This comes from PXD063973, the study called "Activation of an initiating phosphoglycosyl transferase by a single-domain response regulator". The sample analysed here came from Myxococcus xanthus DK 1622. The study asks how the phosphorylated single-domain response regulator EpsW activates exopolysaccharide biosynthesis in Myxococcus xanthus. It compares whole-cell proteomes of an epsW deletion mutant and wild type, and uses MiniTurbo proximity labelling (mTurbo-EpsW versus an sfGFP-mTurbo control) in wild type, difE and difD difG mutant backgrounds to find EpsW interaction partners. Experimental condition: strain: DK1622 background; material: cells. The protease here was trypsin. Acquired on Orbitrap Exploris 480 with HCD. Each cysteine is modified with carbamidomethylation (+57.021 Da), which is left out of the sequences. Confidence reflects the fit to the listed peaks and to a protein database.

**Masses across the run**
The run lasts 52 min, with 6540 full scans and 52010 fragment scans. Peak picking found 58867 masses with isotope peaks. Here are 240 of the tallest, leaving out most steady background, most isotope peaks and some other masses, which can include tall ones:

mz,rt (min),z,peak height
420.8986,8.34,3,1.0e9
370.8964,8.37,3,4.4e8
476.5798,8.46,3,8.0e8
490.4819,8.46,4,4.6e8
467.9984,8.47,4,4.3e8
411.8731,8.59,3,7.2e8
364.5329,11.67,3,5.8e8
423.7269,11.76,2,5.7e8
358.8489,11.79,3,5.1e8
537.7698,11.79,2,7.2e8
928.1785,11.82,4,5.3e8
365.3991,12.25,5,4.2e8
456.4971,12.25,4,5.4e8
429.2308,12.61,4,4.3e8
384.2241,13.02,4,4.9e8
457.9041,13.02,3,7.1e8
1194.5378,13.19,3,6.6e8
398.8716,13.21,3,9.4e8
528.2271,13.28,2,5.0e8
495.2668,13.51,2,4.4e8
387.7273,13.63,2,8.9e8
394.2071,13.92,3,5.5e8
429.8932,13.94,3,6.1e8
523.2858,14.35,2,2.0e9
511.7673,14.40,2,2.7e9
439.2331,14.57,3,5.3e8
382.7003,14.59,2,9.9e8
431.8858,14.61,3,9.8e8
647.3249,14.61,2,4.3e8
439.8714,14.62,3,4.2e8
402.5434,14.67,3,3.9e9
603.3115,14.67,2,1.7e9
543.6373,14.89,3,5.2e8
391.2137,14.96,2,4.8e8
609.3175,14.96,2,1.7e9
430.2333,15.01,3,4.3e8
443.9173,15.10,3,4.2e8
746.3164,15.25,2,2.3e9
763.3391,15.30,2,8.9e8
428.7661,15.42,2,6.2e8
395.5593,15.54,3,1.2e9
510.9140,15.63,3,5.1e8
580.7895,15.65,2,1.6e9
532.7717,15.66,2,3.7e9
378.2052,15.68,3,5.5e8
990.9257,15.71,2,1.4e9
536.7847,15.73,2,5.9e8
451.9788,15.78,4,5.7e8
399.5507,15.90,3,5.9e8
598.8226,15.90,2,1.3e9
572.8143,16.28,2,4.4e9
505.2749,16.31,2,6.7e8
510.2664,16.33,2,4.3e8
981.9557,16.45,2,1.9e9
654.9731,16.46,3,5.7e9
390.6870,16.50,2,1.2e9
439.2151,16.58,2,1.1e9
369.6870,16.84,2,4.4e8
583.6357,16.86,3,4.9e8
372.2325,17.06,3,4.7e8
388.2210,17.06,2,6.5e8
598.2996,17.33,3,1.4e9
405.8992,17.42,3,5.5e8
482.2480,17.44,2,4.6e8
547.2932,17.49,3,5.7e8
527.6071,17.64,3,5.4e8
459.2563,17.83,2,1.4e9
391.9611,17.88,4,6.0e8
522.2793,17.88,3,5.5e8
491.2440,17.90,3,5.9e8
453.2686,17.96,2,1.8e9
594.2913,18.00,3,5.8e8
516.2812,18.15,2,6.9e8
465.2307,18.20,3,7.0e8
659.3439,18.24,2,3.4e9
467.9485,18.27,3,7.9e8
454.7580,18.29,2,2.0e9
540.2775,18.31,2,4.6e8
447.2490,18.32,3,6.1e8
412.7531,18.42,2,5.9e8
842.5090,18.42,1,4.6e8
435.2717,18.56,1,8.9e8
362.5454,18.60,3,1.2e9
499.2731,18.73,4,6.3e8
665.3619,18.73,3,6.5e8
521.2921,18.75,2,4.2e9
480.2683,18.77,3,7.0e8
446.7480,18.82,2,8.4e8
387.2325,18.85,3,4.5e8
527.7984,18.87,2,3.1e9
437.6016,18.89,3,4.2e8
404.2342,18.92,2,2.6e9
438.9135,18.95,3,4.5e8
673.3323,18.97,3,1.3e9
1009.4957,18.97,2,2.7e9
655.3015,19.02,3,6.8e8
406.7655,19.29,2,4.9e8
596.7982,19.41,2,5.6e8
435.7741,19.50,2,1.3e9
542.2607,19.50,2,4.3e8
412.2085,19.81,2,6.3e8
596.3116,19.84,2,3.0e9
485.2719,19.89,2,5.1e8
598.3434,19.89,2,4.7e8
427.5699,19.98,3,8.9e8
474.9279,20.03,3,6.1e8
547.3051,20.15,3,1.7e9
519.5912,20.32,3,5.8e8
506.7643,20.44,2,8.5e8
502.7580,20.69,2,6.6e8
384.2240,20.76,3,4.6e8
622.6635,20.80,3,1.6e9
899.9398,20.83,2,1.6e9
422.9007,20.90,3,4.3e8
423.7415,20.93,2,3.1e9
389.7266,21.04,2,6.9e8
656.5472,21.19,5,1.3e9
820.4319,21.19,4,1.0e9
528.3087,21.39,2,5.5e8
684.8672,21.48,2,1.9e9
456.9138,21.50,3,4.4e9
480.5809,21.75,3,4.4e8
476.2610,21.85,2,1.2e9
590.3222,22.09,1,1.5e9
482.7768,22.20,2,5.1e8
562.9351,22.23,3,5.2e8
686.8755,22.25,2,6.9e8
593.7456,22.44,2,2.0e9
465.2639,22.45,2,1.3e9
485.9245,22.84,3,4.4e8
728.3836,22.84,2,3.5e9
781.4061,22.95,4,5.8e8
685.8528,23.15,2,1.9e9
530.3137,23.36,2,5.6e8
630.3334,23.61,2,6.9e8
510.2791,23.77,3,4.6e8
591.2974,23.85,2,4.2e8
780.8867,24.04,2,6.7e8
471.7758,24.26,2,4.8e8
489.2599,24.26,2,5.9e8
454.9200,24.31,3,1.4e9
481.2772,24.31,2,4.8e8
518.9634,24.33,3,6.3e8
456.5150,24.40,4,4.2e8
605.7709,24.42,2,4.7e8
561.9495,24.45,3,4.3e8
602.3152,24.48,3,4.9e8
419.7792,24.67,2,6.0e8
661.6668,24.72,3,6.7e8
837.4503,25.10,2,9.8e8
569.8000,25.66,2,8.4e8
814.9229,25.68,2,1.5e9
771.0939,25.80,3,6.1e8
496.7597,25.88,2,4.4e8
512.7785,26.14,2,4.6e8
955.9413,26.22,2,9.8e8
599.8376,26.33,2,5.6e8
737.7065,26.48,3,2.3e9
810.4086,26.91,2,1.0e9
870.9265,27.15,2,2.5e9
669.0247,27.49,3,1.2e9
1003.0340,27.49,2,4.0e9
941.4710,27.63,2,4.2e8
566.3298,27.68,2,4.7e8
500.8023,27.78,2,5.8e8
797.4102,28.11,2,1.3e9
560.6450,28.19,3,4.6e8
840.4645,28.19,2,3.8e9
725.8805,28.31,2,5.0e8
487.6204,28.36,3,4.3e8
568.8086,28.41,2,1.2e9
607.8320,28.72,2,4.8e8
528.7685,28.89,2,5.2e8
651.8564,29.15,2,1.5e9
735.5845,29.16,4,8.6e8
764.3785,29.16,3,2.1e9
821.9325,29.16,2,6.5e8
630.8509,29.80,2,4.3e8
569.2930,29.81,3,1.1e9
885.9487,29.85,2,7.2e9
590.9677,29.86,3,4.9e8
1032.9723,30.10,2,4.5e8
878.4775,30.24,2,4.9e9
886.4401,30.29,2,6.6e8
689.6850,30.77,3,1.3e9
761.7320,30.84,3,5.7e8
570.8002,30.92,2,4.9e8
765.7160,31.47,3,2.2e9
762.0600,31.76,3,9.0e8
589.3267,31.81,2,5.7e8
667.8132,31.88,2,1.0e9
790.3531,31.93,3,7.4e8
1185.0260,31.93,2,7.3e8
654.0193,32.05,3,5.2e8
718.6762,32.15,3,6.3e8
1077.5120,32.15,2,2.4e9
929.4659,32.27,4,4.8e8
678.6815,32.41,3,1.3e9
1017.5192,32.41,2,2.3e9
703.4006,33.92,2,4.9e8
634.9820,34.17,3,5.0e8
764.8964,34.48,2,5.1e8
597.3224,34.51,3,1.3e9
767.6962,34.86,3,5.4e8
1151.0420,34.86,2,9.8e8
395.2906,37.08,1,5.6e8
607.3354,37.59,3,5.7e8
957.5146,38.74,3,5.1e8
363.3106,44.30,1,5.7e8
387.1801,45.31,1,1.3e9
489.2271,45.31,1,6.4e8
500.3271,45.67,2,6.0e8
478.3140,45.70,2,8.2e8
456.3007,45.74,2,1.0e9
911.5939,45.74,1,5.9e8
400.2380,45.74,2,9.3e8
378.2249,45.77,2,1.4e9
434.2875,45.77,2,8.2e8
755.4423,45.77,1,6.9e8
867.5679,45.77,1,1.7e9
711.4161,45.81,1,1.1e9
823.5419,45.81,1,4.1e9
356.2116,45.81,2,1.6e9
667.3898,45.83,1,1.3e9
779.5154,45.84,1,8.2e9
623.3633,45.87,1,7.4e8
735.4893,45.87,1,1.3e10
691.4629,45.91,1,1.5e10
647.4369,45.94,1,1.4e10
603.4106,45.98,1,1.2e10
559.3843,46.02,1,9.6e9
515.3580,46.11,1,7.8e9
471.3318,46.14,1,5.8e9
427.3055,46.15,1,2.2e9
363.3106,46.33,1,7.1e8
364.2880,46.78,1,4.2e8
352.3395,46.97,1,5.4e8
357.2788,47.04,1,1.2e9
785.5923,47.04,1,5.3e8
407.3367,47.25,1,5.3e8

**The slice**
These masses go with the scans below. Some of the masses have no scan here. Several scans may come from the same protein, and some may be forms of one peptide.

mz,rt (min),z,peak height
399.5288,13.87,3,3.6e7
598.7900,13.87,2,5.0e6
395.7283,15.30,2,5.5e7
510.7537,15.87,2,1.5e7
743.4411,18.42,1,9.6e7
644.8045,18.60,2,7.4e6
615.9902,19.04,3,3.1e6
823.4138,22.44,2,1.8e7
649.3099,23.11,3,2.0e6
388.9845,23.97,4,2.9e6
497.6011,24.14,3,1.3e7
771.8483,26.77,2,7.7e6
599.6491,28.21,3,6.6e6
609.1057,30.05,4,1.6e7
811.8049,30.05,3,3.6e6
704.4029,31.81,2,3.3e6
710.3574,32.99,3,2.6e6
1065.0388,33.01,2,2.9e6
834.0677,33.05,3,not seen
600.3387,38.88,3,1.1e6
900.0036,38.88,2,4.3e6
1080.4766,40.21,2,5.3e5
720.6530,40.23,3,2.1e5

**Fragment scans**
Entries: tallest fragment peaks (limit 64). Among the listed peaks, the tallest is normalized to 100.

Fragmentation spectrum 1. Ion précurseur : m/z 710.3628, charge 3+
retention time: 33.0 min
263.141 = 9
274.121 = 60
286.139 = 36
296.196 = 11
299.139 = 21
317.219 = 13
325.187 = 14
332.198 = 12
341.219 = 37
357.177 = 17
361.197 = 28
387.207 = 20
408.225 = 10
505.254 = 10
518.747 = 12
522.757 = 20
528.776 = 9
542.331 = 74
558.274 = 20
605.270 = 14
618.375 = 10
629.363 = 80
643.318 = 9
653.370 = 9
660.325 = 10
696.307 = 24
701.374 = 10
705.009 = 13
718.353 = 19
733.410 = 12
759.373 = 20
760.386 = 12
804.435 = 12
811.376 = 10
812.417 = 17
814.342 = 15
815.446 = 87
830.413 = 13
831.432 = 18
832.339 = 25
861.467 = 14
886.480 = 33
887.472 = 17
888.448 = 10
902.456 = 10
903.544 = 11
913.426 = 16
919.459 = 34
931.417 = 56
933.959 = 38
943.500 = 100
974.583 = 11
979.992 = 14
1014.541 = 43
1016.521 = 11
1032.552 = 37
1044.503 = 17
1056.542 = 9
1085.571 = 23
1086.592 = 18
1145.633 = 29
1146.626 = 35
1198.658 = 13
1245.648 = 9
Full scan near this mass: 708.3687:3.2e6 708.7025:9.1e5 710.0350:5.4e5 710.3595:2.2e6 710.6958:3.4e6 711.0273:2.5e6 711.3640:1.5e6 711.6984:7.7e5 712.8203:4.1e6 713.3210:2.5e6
What each peak is:
286.139  b3
317.219  y3
325.187  int. PQV
357.177  b4
408.225  y7^2
542.331  y5
629.363  y6
814.342  b8-H2O
815.446  y7
886.480  y8
931.417  b9
943.500  y9
1014.541  y10
1044.503  b10
1085.571  y11
1198.658  y12
Best candidate: GDIACDTVVLAAGAWSPQVAK
Confidence: 99%
Source protein: Sarcosine oxidase, beta subunit family protein (MXAN_3963, Q1D5D0)
Probable co-eluting peptide: ICIIDATWTGLR, charge 2, m/z 709.87; its peaks: b2 274.121, b3 387.207, y7 804.435, y8 919.459, y9 1032.552, y10 1145.633

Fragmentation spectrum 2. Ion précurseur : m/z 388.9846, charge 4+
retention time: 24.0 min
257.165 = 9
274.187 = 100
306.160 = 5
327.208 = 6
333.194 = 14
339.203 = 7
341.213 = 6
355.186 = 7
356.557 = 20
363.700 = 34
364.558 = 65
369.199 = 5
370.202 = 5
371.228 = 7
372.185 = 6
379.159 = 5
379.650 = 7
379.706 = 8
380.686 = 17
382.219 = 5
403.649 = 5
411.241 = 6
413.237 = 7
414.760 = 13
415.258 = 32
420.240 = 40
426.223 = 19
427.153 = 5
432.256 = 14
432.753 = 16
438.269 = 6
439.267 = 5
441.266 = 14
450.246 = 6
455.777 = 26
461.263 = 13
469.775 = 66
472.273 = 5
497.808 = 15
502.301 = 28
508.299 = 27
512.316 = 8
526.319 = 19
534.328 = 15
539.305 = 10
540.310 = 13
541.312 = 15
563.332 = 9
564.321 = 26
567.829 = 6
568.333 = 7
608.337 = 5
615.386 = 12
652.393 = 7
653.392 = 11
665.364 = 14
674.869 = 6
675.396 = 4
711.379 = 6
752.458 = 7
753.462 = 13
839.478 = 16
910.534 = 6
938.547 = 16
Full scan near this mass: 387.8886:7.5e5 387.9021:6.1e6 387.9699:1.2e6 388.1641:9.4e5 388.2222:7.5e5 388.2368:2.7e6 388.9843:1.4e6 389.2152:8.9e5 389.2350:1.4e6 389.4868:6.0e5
What each peak is:
257.165  b2
274.187  y2
355.186  b6-NH3^2
363.700  b6^2
411.241  b7-H2O^2
420.240  b7^2
461.263  b8-NH3^2
469.775  b8^2
502.301  y4
526.319  b9^2
615.386  y5
839.478  b7
938.547  b8
Best candidate: KQTRPDLVLLDVR
Confidence: 99%
Source protein: Response regulator FrzZ (frzZ, Q1D4V4)
Probable co-eluting peptide: APLQVLLGHGR, charge 3, m/z 387.57; its peaks: y3 369.199, y4 426.223, y5 539.305, y6 652.393

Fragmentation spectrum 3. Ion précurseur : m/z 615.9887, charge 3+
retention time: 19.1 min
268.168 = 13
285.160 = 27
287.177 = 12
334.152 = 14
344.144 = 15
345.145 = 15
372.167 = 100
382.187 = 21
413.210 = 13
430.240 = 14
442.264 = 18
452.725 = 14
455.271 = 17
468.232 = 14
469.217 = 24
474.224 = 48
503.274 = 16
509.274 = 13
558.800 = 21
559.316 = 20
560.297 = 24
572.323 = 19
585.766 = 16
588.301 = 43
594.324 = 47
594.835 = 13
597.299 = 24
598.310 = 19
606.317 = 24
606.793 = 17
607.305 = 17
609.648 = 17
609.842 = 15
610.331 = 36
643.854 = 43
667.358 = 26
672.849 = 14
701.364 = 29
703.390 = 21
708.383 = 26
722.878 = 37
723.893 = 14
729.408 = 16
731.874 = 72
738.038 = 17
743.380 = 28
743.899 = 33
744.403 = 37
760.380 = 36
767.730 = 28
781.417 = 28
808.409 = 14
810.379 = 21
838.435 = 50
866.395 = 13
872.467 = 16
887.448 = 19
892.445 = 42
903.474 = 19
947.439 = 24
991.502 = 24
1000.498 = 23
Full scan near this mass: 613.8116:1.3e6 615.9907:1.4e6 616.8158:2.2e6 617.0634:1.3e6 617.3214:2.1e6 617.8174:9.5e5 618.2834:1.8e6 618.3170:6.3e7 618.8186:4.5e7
What each peak is:
285.160  b3
430.240  y5-NH3
560.297  y12^2
609.842  y13^2
610.331  p-NH3^3
667.358  y14^2
722.878  y15-H2O^2
731.874  y15^2
781.417  y16^2
838.435  y17^2
892.445  y10
991.502  y11
Best candidate: GLNVEDVKVGTGTEATAGK
Confidence: 90%
Source protein: Peptidyl-prolyl cis-trans isomerase (MXAN_6849, Q1CXA7)

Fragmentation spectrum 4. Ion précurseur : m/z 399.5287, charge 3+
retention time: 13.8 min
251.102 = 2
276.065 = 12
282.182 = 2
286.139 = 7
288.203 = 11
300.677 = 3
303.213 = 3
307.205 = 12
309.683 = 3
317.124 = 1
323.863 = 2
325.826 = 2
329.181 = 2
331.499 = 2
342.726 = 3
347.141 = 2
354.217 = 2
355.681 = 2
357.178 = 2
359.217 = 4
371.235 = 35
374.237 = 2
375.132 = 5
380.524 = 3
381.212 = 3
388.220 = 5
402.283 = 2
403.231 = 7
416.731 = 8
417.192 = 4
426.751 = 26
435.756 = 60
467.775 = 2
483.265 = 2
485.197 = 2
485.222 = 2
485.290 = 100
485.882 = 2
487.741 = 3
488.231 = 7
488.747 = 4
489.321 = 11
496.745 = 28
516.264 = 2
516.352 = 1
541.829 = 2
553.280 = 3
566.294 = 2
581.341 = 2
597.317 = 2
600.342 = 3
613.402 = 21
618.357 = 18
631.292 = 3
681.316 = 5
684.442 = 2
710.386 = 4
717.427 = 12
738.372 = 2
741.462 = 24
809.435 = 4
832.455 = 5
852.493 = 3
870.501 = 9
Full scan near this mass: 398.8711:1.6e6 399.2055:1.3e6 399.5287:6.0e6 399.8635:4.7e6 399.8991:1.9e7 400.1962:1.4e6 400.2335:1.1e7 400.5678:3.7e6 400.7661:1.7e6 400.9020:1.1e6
What each peak is:
300.677  y5-H2O^2
303.213  y2
309.683  y5^2
331.499  y8^3
359.217  y6^2
375.132  int. CDV
380.524  y9^3
402.283  y3
416.731  y7^2
487.741  y8-H2O^2
488.231  y8-NH3^2
496.745  y8^2
600.342  y5-H2O
618.357  y5
717.427  y6
832.455  y7
Best candidate: GFCDVESVKR
Confidence: 99%
Source protein: Sarcosine oxidase, beta subunit family protein (MXAN_3963, Q1D5D0)

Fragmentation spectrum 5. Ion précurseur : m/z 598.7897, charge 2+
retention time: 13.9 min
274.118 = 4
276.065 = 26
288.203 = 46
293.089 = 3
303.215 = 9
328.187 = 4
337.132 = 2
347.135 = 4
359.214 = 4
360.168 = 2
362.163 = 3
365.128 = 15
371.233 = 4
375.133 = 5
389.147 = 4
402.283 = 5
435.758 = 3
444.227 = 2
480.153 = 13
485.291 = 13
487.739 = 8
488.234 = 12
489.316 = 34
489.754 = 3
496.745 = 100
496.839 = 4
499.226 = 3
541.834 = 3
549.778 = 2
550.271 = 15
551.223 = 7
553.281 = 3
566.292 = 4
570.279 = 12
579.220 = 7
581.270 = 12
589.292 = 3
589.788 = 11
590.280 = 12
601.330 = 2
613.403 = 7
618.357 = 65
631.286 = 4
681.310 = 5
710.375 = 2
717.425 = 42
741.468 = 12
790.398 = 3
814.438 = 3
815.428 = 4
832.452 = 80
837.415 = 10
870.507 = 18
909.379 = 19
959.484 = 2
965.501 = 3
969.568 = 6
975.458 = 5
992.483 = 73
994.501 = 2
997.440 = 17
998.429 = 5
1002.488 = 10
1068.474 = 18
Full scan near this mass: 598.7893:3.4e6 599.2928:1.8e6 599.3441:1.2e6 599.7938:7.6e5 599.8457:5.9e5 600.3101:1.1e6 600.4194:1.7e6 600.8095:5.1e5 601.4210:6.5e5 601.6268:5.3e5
Same neutral mass as scan 4, at another charge and at about the same time. Recurring here: that scan's y2, y3, y5, y6, y6^2, y7 and y8^2.
What each peak is:
276.065  int. CD
303.215  y2
337.132  a3
359.214  y6^2
365.128  b3
375.133  int. CDV
402.283  y3
480.153  b4
487.739  y8-H2O^2
488.234  y8-NH3^2
489.316  y4
496.745  y8^2
570.279  y9^2
579.220  b5
589.788  p-H2O^2
590.280  p-NH3^2
601.330  y5-NH3
618.357  y5
717.425  y6
814.438  y7-H2O
815.428  y7-NH3
832.452  y7
975.458  y8-NH3
992.483  y8
Best candidate: GFCDVESVKR
Confidence: 99%
Source protein: Sarcosine oxidase, beta subunit family protein (MXAN_3963, Q1D5D0)

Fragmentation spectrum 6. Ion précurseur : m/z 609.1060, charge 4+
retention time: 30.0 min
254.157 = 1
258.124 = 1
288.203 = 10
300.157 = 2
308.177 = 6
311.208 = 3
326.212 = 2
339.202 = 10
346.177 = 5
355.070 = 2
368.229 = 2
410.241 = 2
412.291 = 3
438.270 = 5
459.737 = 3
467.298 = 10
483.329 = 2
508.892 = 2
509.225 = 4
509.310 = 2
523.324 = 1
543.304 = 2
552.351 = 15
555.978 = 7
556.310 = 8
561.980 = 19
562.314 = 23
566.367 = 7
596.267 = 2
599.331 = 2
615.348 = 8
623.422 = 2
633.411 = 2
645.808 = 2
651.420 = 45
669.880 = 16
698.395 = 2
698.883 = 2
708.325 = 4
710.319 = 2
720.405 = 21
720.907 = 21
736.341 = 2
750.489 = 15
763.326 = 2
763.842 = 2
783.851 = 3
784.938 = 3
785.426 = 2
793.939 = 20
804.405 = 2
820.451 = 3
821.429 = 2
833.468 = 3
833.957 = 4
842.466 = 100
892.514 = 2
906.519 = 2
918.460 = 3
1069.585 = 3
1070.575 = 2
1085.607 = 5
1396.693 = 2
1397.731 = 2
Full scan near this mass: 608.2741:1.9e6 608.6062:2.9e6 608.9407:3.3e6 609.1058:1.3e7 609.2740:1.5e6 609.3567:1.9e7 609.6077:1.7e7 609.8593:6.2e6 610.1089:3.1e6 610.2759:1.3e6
What each peak is:
288.203  y2
308.177  y5^2
326.212  b7^2
339.202  int. PAAV
346.177  int. PFT
368.229  int. KPAA
438.270  int. PAAVV
543.304  y9^2
552.351  b6
561.980  y14^3
562.314  y14^3 13C
599.331  int. PFTPR
615.348  y5
623.422  a7
633.411  b7-H2O
651.420  b7
669.880  y11^2
720.405  y12^2
720.907  y12^2 13C
750.489  b8
784.938  y13-H2O^2
785.426  y13-NH3^2
793.939  y13^2
833.957  y14-NH3^2
842.466  y14^2
1085.607  y9
Best candidate: ALKPAAVVPFTPRPPLYPTELR
Confidence: 90%
Source protein: Sarcosine oxidase, beta subunit family protein (MXAN_3963, Q1D5D0)

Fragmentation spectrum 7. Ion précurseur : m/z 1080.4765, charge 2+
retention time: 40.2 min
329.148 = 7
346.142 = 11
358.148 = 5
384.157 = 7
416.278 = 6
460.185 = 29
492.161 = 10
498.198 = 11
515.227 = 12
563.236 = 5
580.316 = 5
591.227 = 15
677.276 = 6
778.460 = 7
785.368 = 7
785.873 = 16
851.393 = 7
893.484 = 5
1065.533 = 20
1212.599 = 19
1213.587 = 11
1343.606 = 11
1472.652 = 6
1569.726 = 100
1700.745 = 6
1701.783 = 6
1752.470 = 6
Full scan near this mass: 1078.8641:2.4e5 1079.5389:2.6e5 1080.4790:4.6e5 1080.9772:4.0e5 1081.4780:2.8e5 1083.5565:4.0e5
What each peak is:
329.148  int. DVN
346.142  b3
460.185  b4
563.236  a5
580.316  y4
591.227  b5
778.460  y6
785.368  y13^2
893.484  y7
1065.533  y9
1212.599  y10
1343.606  y11
1472.652  y12
1569.726  y13
1700.745  y14
Best candidate: MDVNMPEMFGDDVVEYLR
Confidence: 99%
Source protein: Response regulator FrzZ (frzZ, Q1D4V4)

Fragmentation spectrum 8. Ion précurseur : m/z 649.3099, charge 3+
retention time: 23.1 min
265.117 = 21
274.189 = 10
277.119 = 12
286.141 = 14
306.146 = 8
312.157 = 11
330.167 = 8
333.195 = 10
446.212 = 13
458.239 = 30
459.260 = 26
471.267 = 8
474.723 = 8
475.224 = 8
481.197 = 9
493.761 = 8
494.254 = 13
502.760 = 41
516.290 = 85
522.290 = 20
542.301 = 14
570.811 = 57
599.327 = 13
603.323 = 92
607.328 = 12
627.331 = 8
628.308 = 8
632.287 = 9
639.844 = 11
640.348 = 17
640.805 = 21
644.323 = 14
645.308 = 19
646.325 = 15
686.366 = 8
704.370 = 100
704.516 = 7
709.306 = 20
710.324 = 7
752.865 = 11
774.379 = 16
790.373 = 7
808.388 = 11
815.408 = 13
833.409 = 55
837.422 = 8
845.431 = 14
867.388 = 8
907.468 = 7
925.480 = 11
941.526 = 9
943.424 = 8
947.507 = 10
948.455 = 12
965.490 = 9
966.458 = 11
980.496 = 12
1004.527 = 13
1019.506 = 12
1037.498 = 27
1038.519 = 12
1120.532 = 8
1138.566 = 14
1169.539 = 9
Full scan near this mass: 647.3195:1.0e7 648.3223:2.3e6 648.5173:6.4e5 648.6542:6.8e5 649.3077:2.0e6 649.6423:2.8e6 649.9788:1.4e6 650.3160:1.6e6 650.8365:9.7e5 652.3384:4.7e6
What each peak is:
265.117  int. TY
274.189  y2
277.119  int. FE
306.146  int. TGF
312.157  b3-H2O
330.167  b3
459.260  y4
475.224  b4-H2O
481.197  int. TYTD
516.290  y5
603.323  y6
686.366  y7-H2O
704.370  y7
709.306  b6
790.373  b7-H2O
808.388  b7
815.408  y8-H2O
833.409  y8
966.458  b9
980.496  y9
1019.506  y10-H2O
1037.498  y10
1120.532  y11-H2O
1138.566  y11
Best candidate: VETYTDVTGFETSGGQVR
Confidence: 99%
Source protein: Sarcosine oxidase, beta subunit family protein (MXAN_3963, Q1D5D0)

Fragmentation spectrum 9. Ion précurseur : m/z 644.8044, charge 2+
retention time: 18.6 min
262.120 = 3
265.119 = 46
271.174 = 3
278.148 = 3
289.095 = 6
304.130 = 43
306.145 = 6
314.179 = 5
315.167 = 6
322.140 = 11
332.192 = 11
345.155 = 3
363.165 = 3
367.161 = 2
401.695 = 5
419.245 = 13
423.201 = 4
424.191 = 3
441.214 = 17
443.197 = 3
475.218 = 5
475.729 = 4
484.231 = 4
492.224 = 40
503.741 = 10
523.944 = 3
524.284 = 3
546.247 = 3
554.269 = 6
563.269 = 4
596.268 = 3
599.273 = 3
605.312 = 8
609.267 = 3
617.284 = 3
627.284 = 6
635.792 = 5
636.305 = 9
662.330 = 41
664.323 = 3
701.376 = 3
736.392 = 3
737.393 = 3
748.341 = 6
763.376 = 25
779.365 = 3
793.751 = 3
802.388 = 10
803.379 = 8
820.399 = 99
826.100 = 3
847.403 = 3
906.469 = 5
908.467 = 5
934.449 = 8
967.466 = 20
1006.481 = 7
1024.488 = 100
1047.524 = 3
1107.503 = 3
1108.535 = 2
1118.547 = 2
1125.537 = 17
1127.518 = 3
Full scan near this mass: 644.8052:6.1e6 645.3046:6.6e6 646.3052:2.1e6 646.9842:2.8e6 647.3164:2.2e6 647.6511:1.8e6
What each peak is:
262.120  int. GFG
265.119  b2
289.095  int. CQ
304.130  b3-H2O
306.145  int. TGF
315.167  y3-NH3
322.140  b3
332.192  y3
363.165  int. TGFG
401.695  y8-H2O^2
475.729  y9-NH3^2
492.224  y4
503.741  y10-H2O^2
554.269  y11-H2O^2
563.269  y11^2
605.312  y5
609.267  b6-H2O
627.284  b6
635.792  p-H2O^2
662.330  y6
763.376  y7
802.388  y8-H2O
803.379  y8-NH3
820.399  y8
967.466  y9
1006.481  y10-H2O
1024.488  y10
1125.537  y11
Best candidate: YTGFGTGICQGK
Confidence: 99%
Source protein: Sarcosine oxidase, beta subunit family protein (MXAN_3963, Q1D5D0)

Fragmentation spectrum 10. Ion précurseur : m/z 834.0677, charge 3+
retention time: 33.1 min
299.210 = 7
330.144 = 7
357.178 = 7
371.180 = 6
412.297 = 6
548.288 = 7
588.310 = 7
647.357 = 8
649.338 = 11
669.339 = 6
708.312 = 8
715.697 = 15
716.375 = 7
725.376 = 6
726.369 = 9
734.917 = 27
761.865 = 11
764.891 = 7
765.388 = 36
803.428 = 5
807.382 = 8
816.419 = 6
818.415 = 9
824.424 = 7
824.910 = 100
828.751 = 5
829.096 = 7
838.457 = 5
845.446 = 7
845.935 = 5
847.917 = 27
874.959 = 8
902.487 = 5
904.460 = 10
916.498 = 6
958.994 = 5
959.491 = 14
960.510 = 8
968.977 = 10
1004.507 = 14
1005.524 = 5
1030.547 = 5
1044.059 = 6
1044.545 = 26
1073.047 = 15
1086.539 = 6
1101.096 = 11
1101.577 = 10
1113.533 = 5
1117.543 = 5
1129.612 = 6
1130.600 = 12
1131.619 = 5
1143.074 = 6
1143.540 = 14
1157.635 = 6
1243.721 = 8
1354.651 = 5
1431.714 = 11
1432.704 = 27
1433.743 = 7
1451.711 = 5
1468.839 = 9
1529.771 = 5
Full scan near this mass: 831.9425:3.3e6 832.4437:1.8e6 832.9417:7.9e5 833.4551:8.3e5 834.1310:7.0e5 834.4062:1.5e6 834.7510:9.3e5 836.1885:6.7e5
What each peak is:
330.144  b3
548.288  y4
647.357  y5
847.917  y14^2
904.460  y15^2
968.977  y16^2
1004.507  y17^2
1113.533  y9
1143.074  y19^2
Best candidate: SQNYAELPVAQWDHVDVPFER
Confidence: 90%
Source protein: DUF2326 domain-containing protein (MXAN_1905, Q1DB23)
Probable co-eluting peptide: GKIIGIDLGTTNSVVAIMEGREPK, charge 3, m/z 833.46; its peaks: b3 299.210, b4 412.297, y9 1030.547, y10 1129.612, b15 1468.839

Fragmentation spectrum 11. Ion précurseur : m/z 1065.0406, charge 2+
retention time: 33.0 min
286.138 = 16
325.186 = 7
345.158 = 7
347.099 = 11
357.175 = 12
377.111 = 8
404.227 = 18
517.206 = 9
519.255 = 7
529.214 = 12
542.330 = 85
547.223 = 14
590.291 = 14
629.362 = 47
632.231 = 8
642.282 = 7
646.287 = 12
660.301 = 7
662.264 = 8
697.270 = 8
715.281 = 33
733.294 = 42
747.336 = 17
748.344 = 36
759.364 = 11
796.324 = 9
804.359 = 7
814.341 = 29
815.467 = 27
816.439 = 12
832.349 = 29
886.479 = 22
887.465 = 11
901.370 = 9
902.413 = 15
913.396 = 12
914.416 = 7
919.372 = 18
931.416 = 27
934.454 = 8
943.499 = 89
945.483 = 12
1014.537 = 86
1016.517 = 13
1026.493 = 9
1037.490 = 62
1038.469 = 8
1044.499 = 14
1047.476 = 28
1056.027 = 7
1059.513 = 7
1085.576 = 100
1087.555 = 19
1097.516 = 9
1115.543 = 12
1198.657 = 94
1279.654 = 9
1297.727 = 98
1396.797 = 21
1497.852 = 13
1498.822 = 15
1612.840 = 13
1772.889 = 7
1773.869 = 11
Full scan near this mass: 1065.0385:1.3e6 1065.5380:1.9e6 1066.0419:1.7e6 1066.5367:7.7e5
Same neutral mass as scan 1, in a different charge state and at about the same time. The peaks in common include scan 1's b10, y5, y6, y8, y9, y10, y11 and y12.
What each peak is:
286.138  b3
325.186  int. PQV
345.158  int. IAC
347.099  int. ACD
357.175  b4
377.111  int. CDT
517.206  b5
542.330  y5
629.362  y6
632.231  b6
715.281  b7-H2O
804.359  a8
814.341  b8-H2O
832.349  b8
886.479  y8
913.396  b9-H2O
931.416  b9
943.499  y9
1014.537  y10
1026.493  b10-H2O
1044.499  b10
1056.027  p-H2O^2
1085.576  y11
1097.516  b11-H2O
1115.543  b11
1198.657  y12
1297.727  y13
1396.797  y14
1497.852  y15
1772.889  y17
Best candidate: GDIACDTVVLAAGAWSPQVAK
Confidence: 99%
Source protein: Sarcosine oxidase, beta subunit family protein (MXAN_3963, Q1D5D0)

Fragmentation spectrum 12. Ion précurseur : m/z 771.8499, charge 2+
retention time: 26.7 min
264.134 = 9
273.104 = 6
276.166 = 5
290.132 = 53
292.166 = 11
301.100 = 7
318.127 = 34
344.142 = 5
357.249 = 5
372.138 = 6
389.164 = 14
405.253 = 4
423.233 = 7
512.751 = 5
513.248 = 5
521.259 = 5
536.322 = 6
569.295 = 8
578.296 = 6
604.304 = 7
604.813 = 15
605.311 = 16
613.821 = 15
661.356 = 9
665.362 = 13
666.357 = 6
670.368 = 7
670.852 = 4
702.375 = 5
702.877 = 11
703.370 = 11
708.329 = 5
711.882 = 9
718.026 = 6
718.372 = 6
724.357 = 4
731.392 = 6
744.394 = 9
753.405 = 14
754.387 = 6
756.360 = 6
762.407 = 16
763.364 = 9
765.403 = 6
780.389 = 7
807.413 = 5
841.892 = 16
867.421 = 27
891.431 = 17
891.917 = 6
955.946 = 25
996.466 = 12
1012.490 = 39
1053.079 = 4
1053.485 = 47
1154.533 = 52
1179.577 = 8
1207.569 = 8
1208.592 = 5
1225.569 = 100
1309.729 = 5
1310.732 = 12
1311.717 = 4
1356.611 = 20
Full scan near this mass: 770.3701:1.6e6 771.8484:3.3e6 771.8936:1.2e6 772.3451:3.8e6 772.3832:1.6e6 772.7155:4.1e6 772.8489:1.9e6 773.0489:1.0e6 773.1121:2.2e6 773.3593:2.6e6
What each peak is:
276.166  y2
290.132  a2
318.127  b2
389.164  b3
423.233  y3
536.322  y4
665.362  y5
763.364  y6-NH3
780.389  y6
867.421  y7
996.466  y8
1053.485  y9
1154.533  y10
1207.569  y11-H2O
1225.569  y11
1356.611  y12
Best candidate: WMATGESDELFTR
Confidence: 99%
Source protein: Sarcosine oxidase, beta subunit family protein (MXAN_3963, Q1D5D0)

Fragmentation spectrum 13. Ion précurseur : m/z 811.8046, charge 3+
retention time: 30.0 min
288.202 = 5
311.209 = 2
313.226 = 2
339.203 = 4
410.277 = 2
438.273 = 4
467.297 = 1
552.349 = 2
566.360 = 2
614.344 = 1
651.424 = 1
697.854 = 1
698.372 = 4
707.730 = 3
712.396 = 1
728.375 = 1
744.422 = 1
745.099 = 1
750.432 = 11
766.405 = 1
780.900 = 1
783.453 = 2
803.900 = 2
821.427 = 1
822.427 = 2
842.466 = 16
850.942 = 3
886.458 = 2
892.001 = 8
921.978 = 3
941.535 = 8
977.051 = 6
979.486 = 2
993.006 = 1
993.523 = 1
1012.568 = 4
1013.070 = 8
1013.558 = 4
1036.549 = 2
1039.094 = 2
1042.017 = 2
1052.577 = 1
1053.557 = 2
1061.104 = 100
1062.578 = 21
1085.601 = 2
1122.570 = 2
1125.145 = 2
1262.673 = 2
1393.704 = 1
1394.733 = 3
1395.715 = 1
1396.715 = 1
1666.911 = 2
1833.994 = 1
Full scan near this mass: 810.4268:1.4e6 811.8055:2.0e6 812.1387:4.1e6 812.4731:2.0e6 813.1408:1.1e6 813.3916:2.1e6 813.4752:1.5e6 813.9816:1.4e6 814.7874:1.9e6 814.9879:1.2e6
Same neutral mass as scan 6, in a different charge state and at about the same time. Shared peaks include that scan's b6, b7, y2, y9 and y14^2.
What each peak is:
288.202  y2
313.226  b3
339.203  int. PAAV
410.277  b4
438.273  int. PAAVV
552.349  b6
651.424  b7
707.730  y19^3
750.432  y20^3
842.466  y14^2
892.001  y15^2
941.535  y16^2
977.051  y17^2
1012.568  y18^2
1013.070  y18^2 13C
1052.577  y19-NH3^2
1061.104  y19^2
1085.601  y9
1125.145  y20^2
1666.911  y14-NH3
Best candidate: ALKPAAVVPFTPRPPLYPTELR
Confidence: 90%
Source protein: Sarcosine oxidase, beta subunit family protein (MXAN_3963, Q1D5D0)

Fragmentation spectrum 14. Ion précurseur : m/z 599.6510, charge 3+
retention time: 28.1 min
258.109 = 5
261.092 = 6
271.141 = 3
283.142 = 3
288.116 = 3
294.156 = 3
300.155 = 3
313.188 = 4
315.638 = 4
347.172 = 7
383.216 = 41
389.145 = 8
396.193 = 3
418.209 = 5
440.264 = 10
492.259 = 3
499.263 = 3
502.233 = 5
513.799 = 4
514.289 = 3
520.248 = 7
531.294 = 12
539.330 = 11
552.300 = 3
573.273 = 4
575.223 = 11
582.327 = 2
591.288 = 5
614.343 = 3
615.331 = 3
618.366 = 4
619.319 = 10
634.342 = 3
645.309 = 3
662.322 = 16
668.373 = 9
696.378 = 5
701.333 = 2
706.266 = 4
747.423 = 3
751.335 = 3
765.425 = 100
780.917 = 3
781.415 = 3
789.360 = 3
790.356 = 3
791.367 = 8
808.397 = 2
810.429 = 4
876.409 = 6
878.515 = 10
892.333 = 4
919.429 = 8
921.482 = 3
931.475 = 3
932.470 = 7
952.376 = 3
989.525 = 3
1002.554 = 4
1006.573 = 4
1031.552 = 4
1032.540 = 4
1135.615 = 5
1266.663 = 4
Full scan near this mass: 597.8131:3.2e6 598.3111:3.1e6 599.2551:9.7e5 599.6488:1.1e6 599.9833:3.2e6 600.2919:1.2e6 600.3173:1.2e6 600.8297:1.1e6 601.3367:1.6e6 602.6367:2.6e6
What each peak is:
258.109  int. EQ
261.092  int. ME
271.141  int. AQA
294.156  int. VGH
313.188  int. QAL
347.172  b3
383.216  y7^2
418.209  b4
440.264  y4
502.233  int. LMEQ
531.294  b5
539.330  y5
619.319  int. PEVGHV
634.342  a6
645.309  b6-NH3
662.322  b6
668.373  y6
747.423  y7-H2O
765.425  y7
780.917  y14-H2O^2
781.415  y14-NH3^2
791.367  b7
878.515  y8
919.429  b8
989.525  y9-NH3
1006.573  y9
1135.615  y10
1266.663  y11
Best candidate: FAQALMEQLPEVGHVK
Confidence: 99%
Source protein: Sarcosine oxidase, beta subunit family protein (MXAN_3963, Q1D5D0)

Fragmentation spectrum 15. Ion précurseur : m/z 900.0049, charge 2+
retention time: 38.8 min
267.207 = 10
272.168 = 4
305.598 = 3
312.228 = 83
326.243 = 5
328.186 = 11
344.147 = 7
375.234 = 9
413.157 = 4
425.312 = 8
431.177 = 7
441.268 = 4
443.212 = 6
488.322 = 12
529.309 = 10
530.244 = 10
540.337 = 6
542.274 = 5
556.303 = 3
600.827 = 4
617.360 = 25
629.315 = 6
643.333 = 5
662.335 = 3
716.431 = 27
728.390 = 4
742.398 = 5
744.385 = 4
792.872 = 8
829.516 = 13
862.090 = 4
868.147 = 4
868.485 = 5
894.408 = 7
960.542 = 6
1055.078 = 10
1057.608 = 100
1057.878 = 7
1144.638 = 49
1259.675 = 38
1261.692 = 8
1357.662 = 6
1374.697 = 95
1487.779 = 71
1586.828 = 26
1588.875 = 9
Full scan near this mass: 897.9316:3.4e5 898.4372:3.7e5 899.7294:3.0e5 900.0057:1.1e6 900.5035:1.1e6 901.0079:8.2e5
What each peak is:
312.228  b3
326.243  int. LVI
328.186  int. VID
344.147  int. IDD
375.234  y3
425.312  b4
431.177  int. IDDS
441.268  int. LVID
443.212  int. VIDD
488.322  y4
529.309  y9^2
540.337  b5
617.360  y5
716.431  y6
742.398  b7
744.385  y13^2
829.516  y7
960.542  y8
1057.608  y9
1144.638  y10
1259.675  y11
1357.662  y12-NH3
1374.697  y12
1487.779  y13
1586.828  y14
Best candidate: VLVIDDSPMLVELTVR
Confidence: 99%
Source protein: Response regulator FrzZ (frzZ, Q1D4V4)

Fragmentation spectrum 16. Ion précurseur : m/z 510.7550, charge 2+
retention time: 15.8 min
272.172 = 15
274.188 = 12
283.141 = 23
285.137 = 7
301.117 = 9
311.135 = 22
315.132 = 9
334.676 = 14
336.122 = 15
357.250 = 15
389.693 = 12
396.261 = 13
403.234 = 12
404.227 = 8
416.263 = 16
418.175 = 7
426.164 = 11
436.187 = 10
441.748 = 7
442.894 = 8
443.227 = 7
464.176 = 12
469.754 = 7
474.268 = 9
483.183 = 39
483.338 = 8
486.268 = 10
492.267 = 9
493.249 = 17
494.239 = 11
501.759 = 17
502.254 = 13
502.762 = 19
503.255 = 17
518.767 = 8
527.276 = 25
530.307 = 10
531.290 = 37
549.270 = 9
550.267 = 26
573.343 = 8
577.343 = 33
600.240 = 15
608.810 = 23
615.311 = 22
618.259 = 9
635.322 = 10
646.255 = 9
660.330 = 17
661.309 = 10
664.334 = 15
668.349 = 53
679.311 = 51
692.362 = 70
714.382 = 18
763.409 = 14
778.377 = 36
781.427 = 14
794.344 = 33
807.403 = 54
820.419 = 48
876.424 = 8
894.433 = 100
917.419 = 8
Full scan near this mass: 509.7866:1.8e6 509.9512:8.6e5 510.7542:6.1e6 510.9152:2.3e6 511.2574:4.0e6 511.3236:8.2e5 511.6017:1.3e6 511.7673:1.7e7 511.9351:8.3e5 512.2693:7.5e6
What each peak is:
301.117  int. GADG
311.135  b4-H2O
315.132  int. AGAD
336.122  int. DGY
357.250  y3
426.164  b5-H2O
483.183  b6-H2O
577.343  y5
646.255  b7-H2O
692.362  y6
763.409  y7
820.419  y8
Best candidate: EAGADGYIPK
Confidence: 95%
Source protein: Response regulator FrzZ (frzZ, Q1D4V4)

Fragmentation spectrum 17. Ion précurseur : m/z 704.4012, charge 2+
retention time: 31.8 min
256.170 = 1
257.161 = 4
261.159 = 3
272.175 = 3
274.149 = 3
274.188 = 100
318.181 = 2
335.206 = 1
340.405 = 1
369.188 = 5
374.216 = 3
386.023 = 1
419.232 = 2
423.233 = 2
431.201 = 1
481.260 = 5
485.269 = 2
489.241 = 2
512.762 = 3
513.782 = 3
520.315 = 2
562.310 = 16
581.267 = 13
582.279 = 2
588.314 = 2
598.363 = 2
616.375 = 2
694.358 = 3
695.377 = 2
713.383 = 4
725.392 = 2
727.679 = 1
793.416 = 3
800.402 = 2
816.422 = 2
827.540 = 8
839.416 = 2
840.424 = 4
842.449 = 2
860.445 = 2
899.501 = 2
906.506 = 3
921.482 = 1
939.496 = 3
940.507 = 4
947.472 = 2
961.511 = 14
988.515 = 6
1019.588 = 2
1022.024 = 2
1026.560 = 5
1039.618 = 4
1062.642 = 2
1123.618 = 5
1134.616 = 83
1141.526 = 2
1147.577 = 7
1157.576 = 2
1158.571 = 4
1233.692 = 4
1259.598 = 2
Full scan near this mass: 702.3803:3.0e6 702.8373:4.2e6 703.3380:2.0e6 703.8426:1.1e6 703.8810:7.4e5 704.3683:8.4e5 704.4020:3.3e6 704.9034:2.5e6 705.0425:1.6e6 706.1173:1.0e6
Relative to scan 2, the neutral mass is about 145.12 Da lighter. Recurring here: that scan's y2. Shifted by that mass: that scan's b7 to 694.358 (b6 here), b8 to 793.416 (b7 here).
What each peak is:
257.161  y2-NH3
274.188  y2
369.188  b3
485.269  y4-NH3
520.315  y9^2
581.267  b5
598.363  y10^2
694.358  b6
793.416  b7
827.540  y7
906.506  b8
1019.588  b9
1039.618  y9
1134.616  b10
1233.692  b11
Best candidate: [-17.0265]-QTRPDLVLLDVR
Confidence: 99%
Source protein: Response regulator FrzZ (frzZ, Q1D4V4)
Probable co-eluting peptide: KVQELDFQPPLDIVDGAAR, charge 3, m/z 704.37; its peaks: y4 374.216, y5 489.241, y6 588.314, b6 713.383, y8 816.422, b8 988.515, y10 1026.560, y11 1123.618

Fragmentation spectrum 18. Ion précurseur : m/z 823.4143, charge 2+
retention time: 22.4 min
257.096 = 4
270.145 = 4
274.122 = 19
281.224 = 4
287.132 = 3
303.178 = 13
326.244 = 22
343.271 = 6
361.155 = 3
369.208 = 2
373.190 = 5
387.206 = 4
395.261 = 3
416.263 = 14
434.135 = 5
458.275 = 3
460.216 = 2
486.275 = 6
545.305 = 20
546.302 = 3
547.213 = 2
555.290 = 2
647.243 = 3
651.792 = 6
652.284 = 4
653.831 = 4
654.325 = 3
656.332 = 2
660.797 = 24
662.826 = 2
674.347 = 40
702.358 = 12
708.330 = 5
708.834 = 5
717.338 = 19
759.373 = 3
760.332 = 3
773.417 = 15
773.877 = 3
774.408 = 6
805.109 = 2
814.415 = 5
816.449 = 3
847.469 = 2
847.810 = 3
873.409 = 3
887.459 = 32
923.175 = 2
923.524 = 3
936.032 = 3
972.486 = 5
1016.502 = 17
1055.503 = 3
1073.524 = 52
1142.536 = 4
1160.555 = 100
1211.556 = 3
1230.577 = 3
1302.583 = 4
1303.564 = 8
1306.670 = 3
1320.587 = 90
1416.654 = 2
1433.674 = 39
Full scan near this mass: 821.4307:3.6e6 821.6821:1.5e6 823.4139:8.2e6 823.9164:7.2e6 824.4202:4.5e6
What each peak is:
274.122  int. LC
303.178  y2
326.244  b3
361.155  int. LCS
387.206  int. LLC
416.263  y3
434.135  int. CSGE
486.275  b4
545.305  y4
651.792  y11-H2O^2
652.284  y11-NH3^2
656.332  y5-H2O
660.797  y11^2
674.347  y5
708.330  y12-H2O^2
708.834  y12-H2O^2 13C
717.338  y12^2
759.373  b7
773.417  y6
773.877  y13^2
814.415  p-H2O^2
873.409  b8
887.459  y7
972.486  b9
1016.502  y8
1055.503  y9-H2O
1073.524  y9
1142.536  y10-H2O
1160.555  y10
1230.577  b11
1302.583  y11-H2O
1303.564  y11-NH3
1320.587  y11
1416.654  y12-NH3
1433.674  y12
Best candidate: VLLCSGENVEELQR
Confidence: 99%
Source protein: Response regulator FrzZ (frzZ, Q1D4V4)

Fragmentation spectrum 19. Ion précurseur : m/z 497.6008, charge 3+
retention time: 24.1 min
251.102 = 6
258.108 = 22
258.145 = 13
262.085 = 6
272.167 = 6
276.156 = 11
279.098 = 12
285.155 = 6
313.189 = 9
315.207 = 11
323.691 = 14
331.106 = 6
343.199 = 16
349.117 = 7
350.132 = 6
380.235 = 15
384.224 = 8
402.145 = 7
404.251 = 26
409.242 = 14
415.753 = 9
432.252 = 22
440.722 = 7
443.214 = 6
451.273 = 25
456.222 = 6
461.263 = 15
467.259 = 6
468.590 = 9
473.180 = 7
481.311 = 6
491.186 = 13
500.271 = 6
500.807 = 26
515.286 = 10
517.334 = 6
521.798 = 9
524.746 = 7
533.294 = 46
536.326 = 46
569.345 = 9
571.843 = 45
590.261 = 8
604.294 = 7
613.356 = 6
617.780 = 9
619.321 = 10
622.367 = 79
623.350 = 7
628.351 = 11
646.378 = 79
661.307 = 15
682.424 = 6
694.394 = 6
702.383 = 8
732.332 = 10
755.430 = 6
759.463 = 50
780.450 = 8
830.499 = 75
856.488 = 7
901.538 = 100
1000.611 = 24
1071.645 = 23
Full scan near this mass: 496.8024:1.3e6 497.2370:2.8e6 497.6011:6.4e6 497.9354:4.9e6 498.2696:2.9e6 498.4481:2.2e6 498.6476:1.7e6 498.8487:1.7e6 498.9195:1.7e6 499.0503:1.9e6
What each peak is:
258.145  y2-H2O
262.085  int. CT
276.156  y2
313.189  int. AAVA
323.691  y5^2
331.106  b3-H2O
343.199  int. TAAV
349.117  b3
380.235  y6^2
402.145  b4-H2O
404.251  y3
415.753  y7^2
451.273  y8^2
468.590  y13^3
473.180  b5-H2O
500.271  int. LEKE
500.807  y9^2
515.286  y4-H2O
533.294  y4
536.326  y10^2
571.843  y11^2
590.261  b6
613.356  y12-H2O^2
622.367  y12^2
646.378  y5
702.383  y13^2
732.332  b8
759.463  y6
830.499  y7
901.538  y8
1000.611  y9
1071.645  y10
Best candidate: SCTAAVAALLEKEK
Confidence: 99%
Source protein: Sarcosine oxidase, beta subunit family protein (MXAN_3963, Q1D5D0)

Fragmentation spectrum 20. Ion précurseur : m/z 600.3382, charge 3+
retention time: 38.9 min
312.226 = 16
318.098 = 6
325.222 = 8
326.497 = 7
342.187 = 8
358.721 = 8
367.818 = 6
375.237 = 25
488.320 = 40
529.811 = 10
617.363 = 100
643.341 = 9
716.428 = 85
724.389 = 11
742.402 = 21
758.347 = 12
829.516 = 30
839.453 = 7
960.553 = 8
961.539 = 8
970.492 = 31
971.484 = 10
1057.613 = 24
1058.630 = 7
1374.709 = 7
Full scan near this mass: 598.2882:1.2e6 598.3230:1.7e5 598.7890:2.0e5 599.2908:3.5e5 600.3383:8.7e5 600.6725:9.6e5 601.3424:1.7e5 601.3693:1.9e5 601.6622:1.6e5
The same neutral mass as scan 15, in a different charge state and at about the same time. The peaks in common include scan 15's y3, y4, y5, y6, y7, y8, y9 and y12.
What each peak is:
312.226  b3
342.187  int. PML
358.721  y6^2
375.237  y3
488.320  y4
617.363  y5
716.428  y6
724.389  b7-H2O
742.402  b7
829.516  y7
839.453  b8
960.553  y8
970.492  b9
1057.613  y9
1374.709  y12
Best candidate: VLVIDDSPMLVELTVR
Confidence: 99%
Source protein: Response regulator FrzZ (frzZ, Q1D4V4)

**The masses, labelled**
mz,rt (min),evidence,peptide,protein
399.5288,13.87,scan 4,GFCDVESVKR,"Sarcosine oxidase, beta subunit family protein (Q1D5D0)"
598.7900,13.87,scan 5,GFCDVESVKR,"Sarcosine oxidase, beta subunit family protein (Q1D5D0)"
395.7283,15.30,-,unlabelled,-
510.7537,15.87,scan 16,EAGADGYIPK,frzZ
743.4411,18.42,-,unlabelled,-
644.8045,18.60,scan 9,YTGFGTGICQGK,"Sarcosine oxidase, beta subunit family protein (Q1D5D0)"
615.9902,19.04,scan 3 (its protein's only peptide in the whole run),GLNVEDVKVGTGTEATAGK,Peptidyl-prolyl cis-trans isomerase (Q1CXA7) (rests on one peptide)
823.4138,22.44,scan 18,VLLCSGENVEELQR,frzZ
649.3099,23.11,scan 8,VETYTDVTGFETSGGQVR,"Sarcosine oxidase, beta subunit family protein (Q1D5D0)"
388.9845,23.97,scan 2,KQTRPDLVLLDVR,frzZ
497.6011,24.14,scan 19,SCTAAVAALLEKEK,"Sarcosine oxidase, beta subunit family protein (Q1D5D0)"
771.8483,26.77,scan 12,WMATGESDELFTR,"Sarcosine oxidase, beta subunit family protein (Q1D5D0)"
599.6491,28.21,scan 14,FAQALMEQLPEVGHVK,"Sarcosine oxidase, beta subunit family protein (Q1D5D0)"
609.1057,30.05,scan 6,ALKPAAVVPFTPRPPLYPTELR,"Sarcosine oxidase, beta subunit family protein (Q1D5D0)"
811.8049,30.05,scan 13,ALKPAAVVPFTPRPPLYPTELR,"Sarcosine oxidase, beta subunit family protein (Q1D5D0)"
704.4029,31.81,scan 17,[-17.0265]-QTRPDLVLLDVR,frzZ
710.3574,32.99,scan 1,GDIACDTVVLAAGAWSPQVAK,"Sarcosine oxidase, beta subunit family protein (Q1D5D0)"
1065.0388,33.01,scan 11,GDIACDTVVLAAGAWSPQVAK,"Sarcosine oxidase, beta subunit family protein (Q1D5D0)"
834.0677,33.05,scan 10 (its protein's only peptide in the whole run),SQNYAELPVAQWDHVDVPFER,DUF2326 domain-containing protein (Q1DB23) (rests on one peptide)
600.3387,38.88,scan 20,VLVIDDSPMLVELTVR,frzZ
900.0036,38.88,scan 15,VLVIDDSPMLVELTVR,frzZ
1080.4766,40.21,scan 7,MDVNMPEMFGDDVVEYLR,frzZ
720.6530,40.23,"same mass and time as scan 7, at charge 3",MDVNMPEMFGDDVVEYLR,frzZ

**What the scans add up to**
- Scans 1, 4, 5, 6, 8, 9, 11, 12, 13, 14 and 19: 8 peptides of Sarcosine oxidase, beta subunit family protein (MXAN_3963, Q1D5D0). These scans cover residues 24-81, 282-299, 306-326, 397-412 and 464-476 of its 505 residues.
- Scans 2, 7, 15, 16, 17, 18 and 20: 6 peptides of Response regulator FrzZ (frzZ, Q1D4V4). These scans cover residues 4-19, 51-68, 210-222, 246-259 and 263-272 of its 290 residues.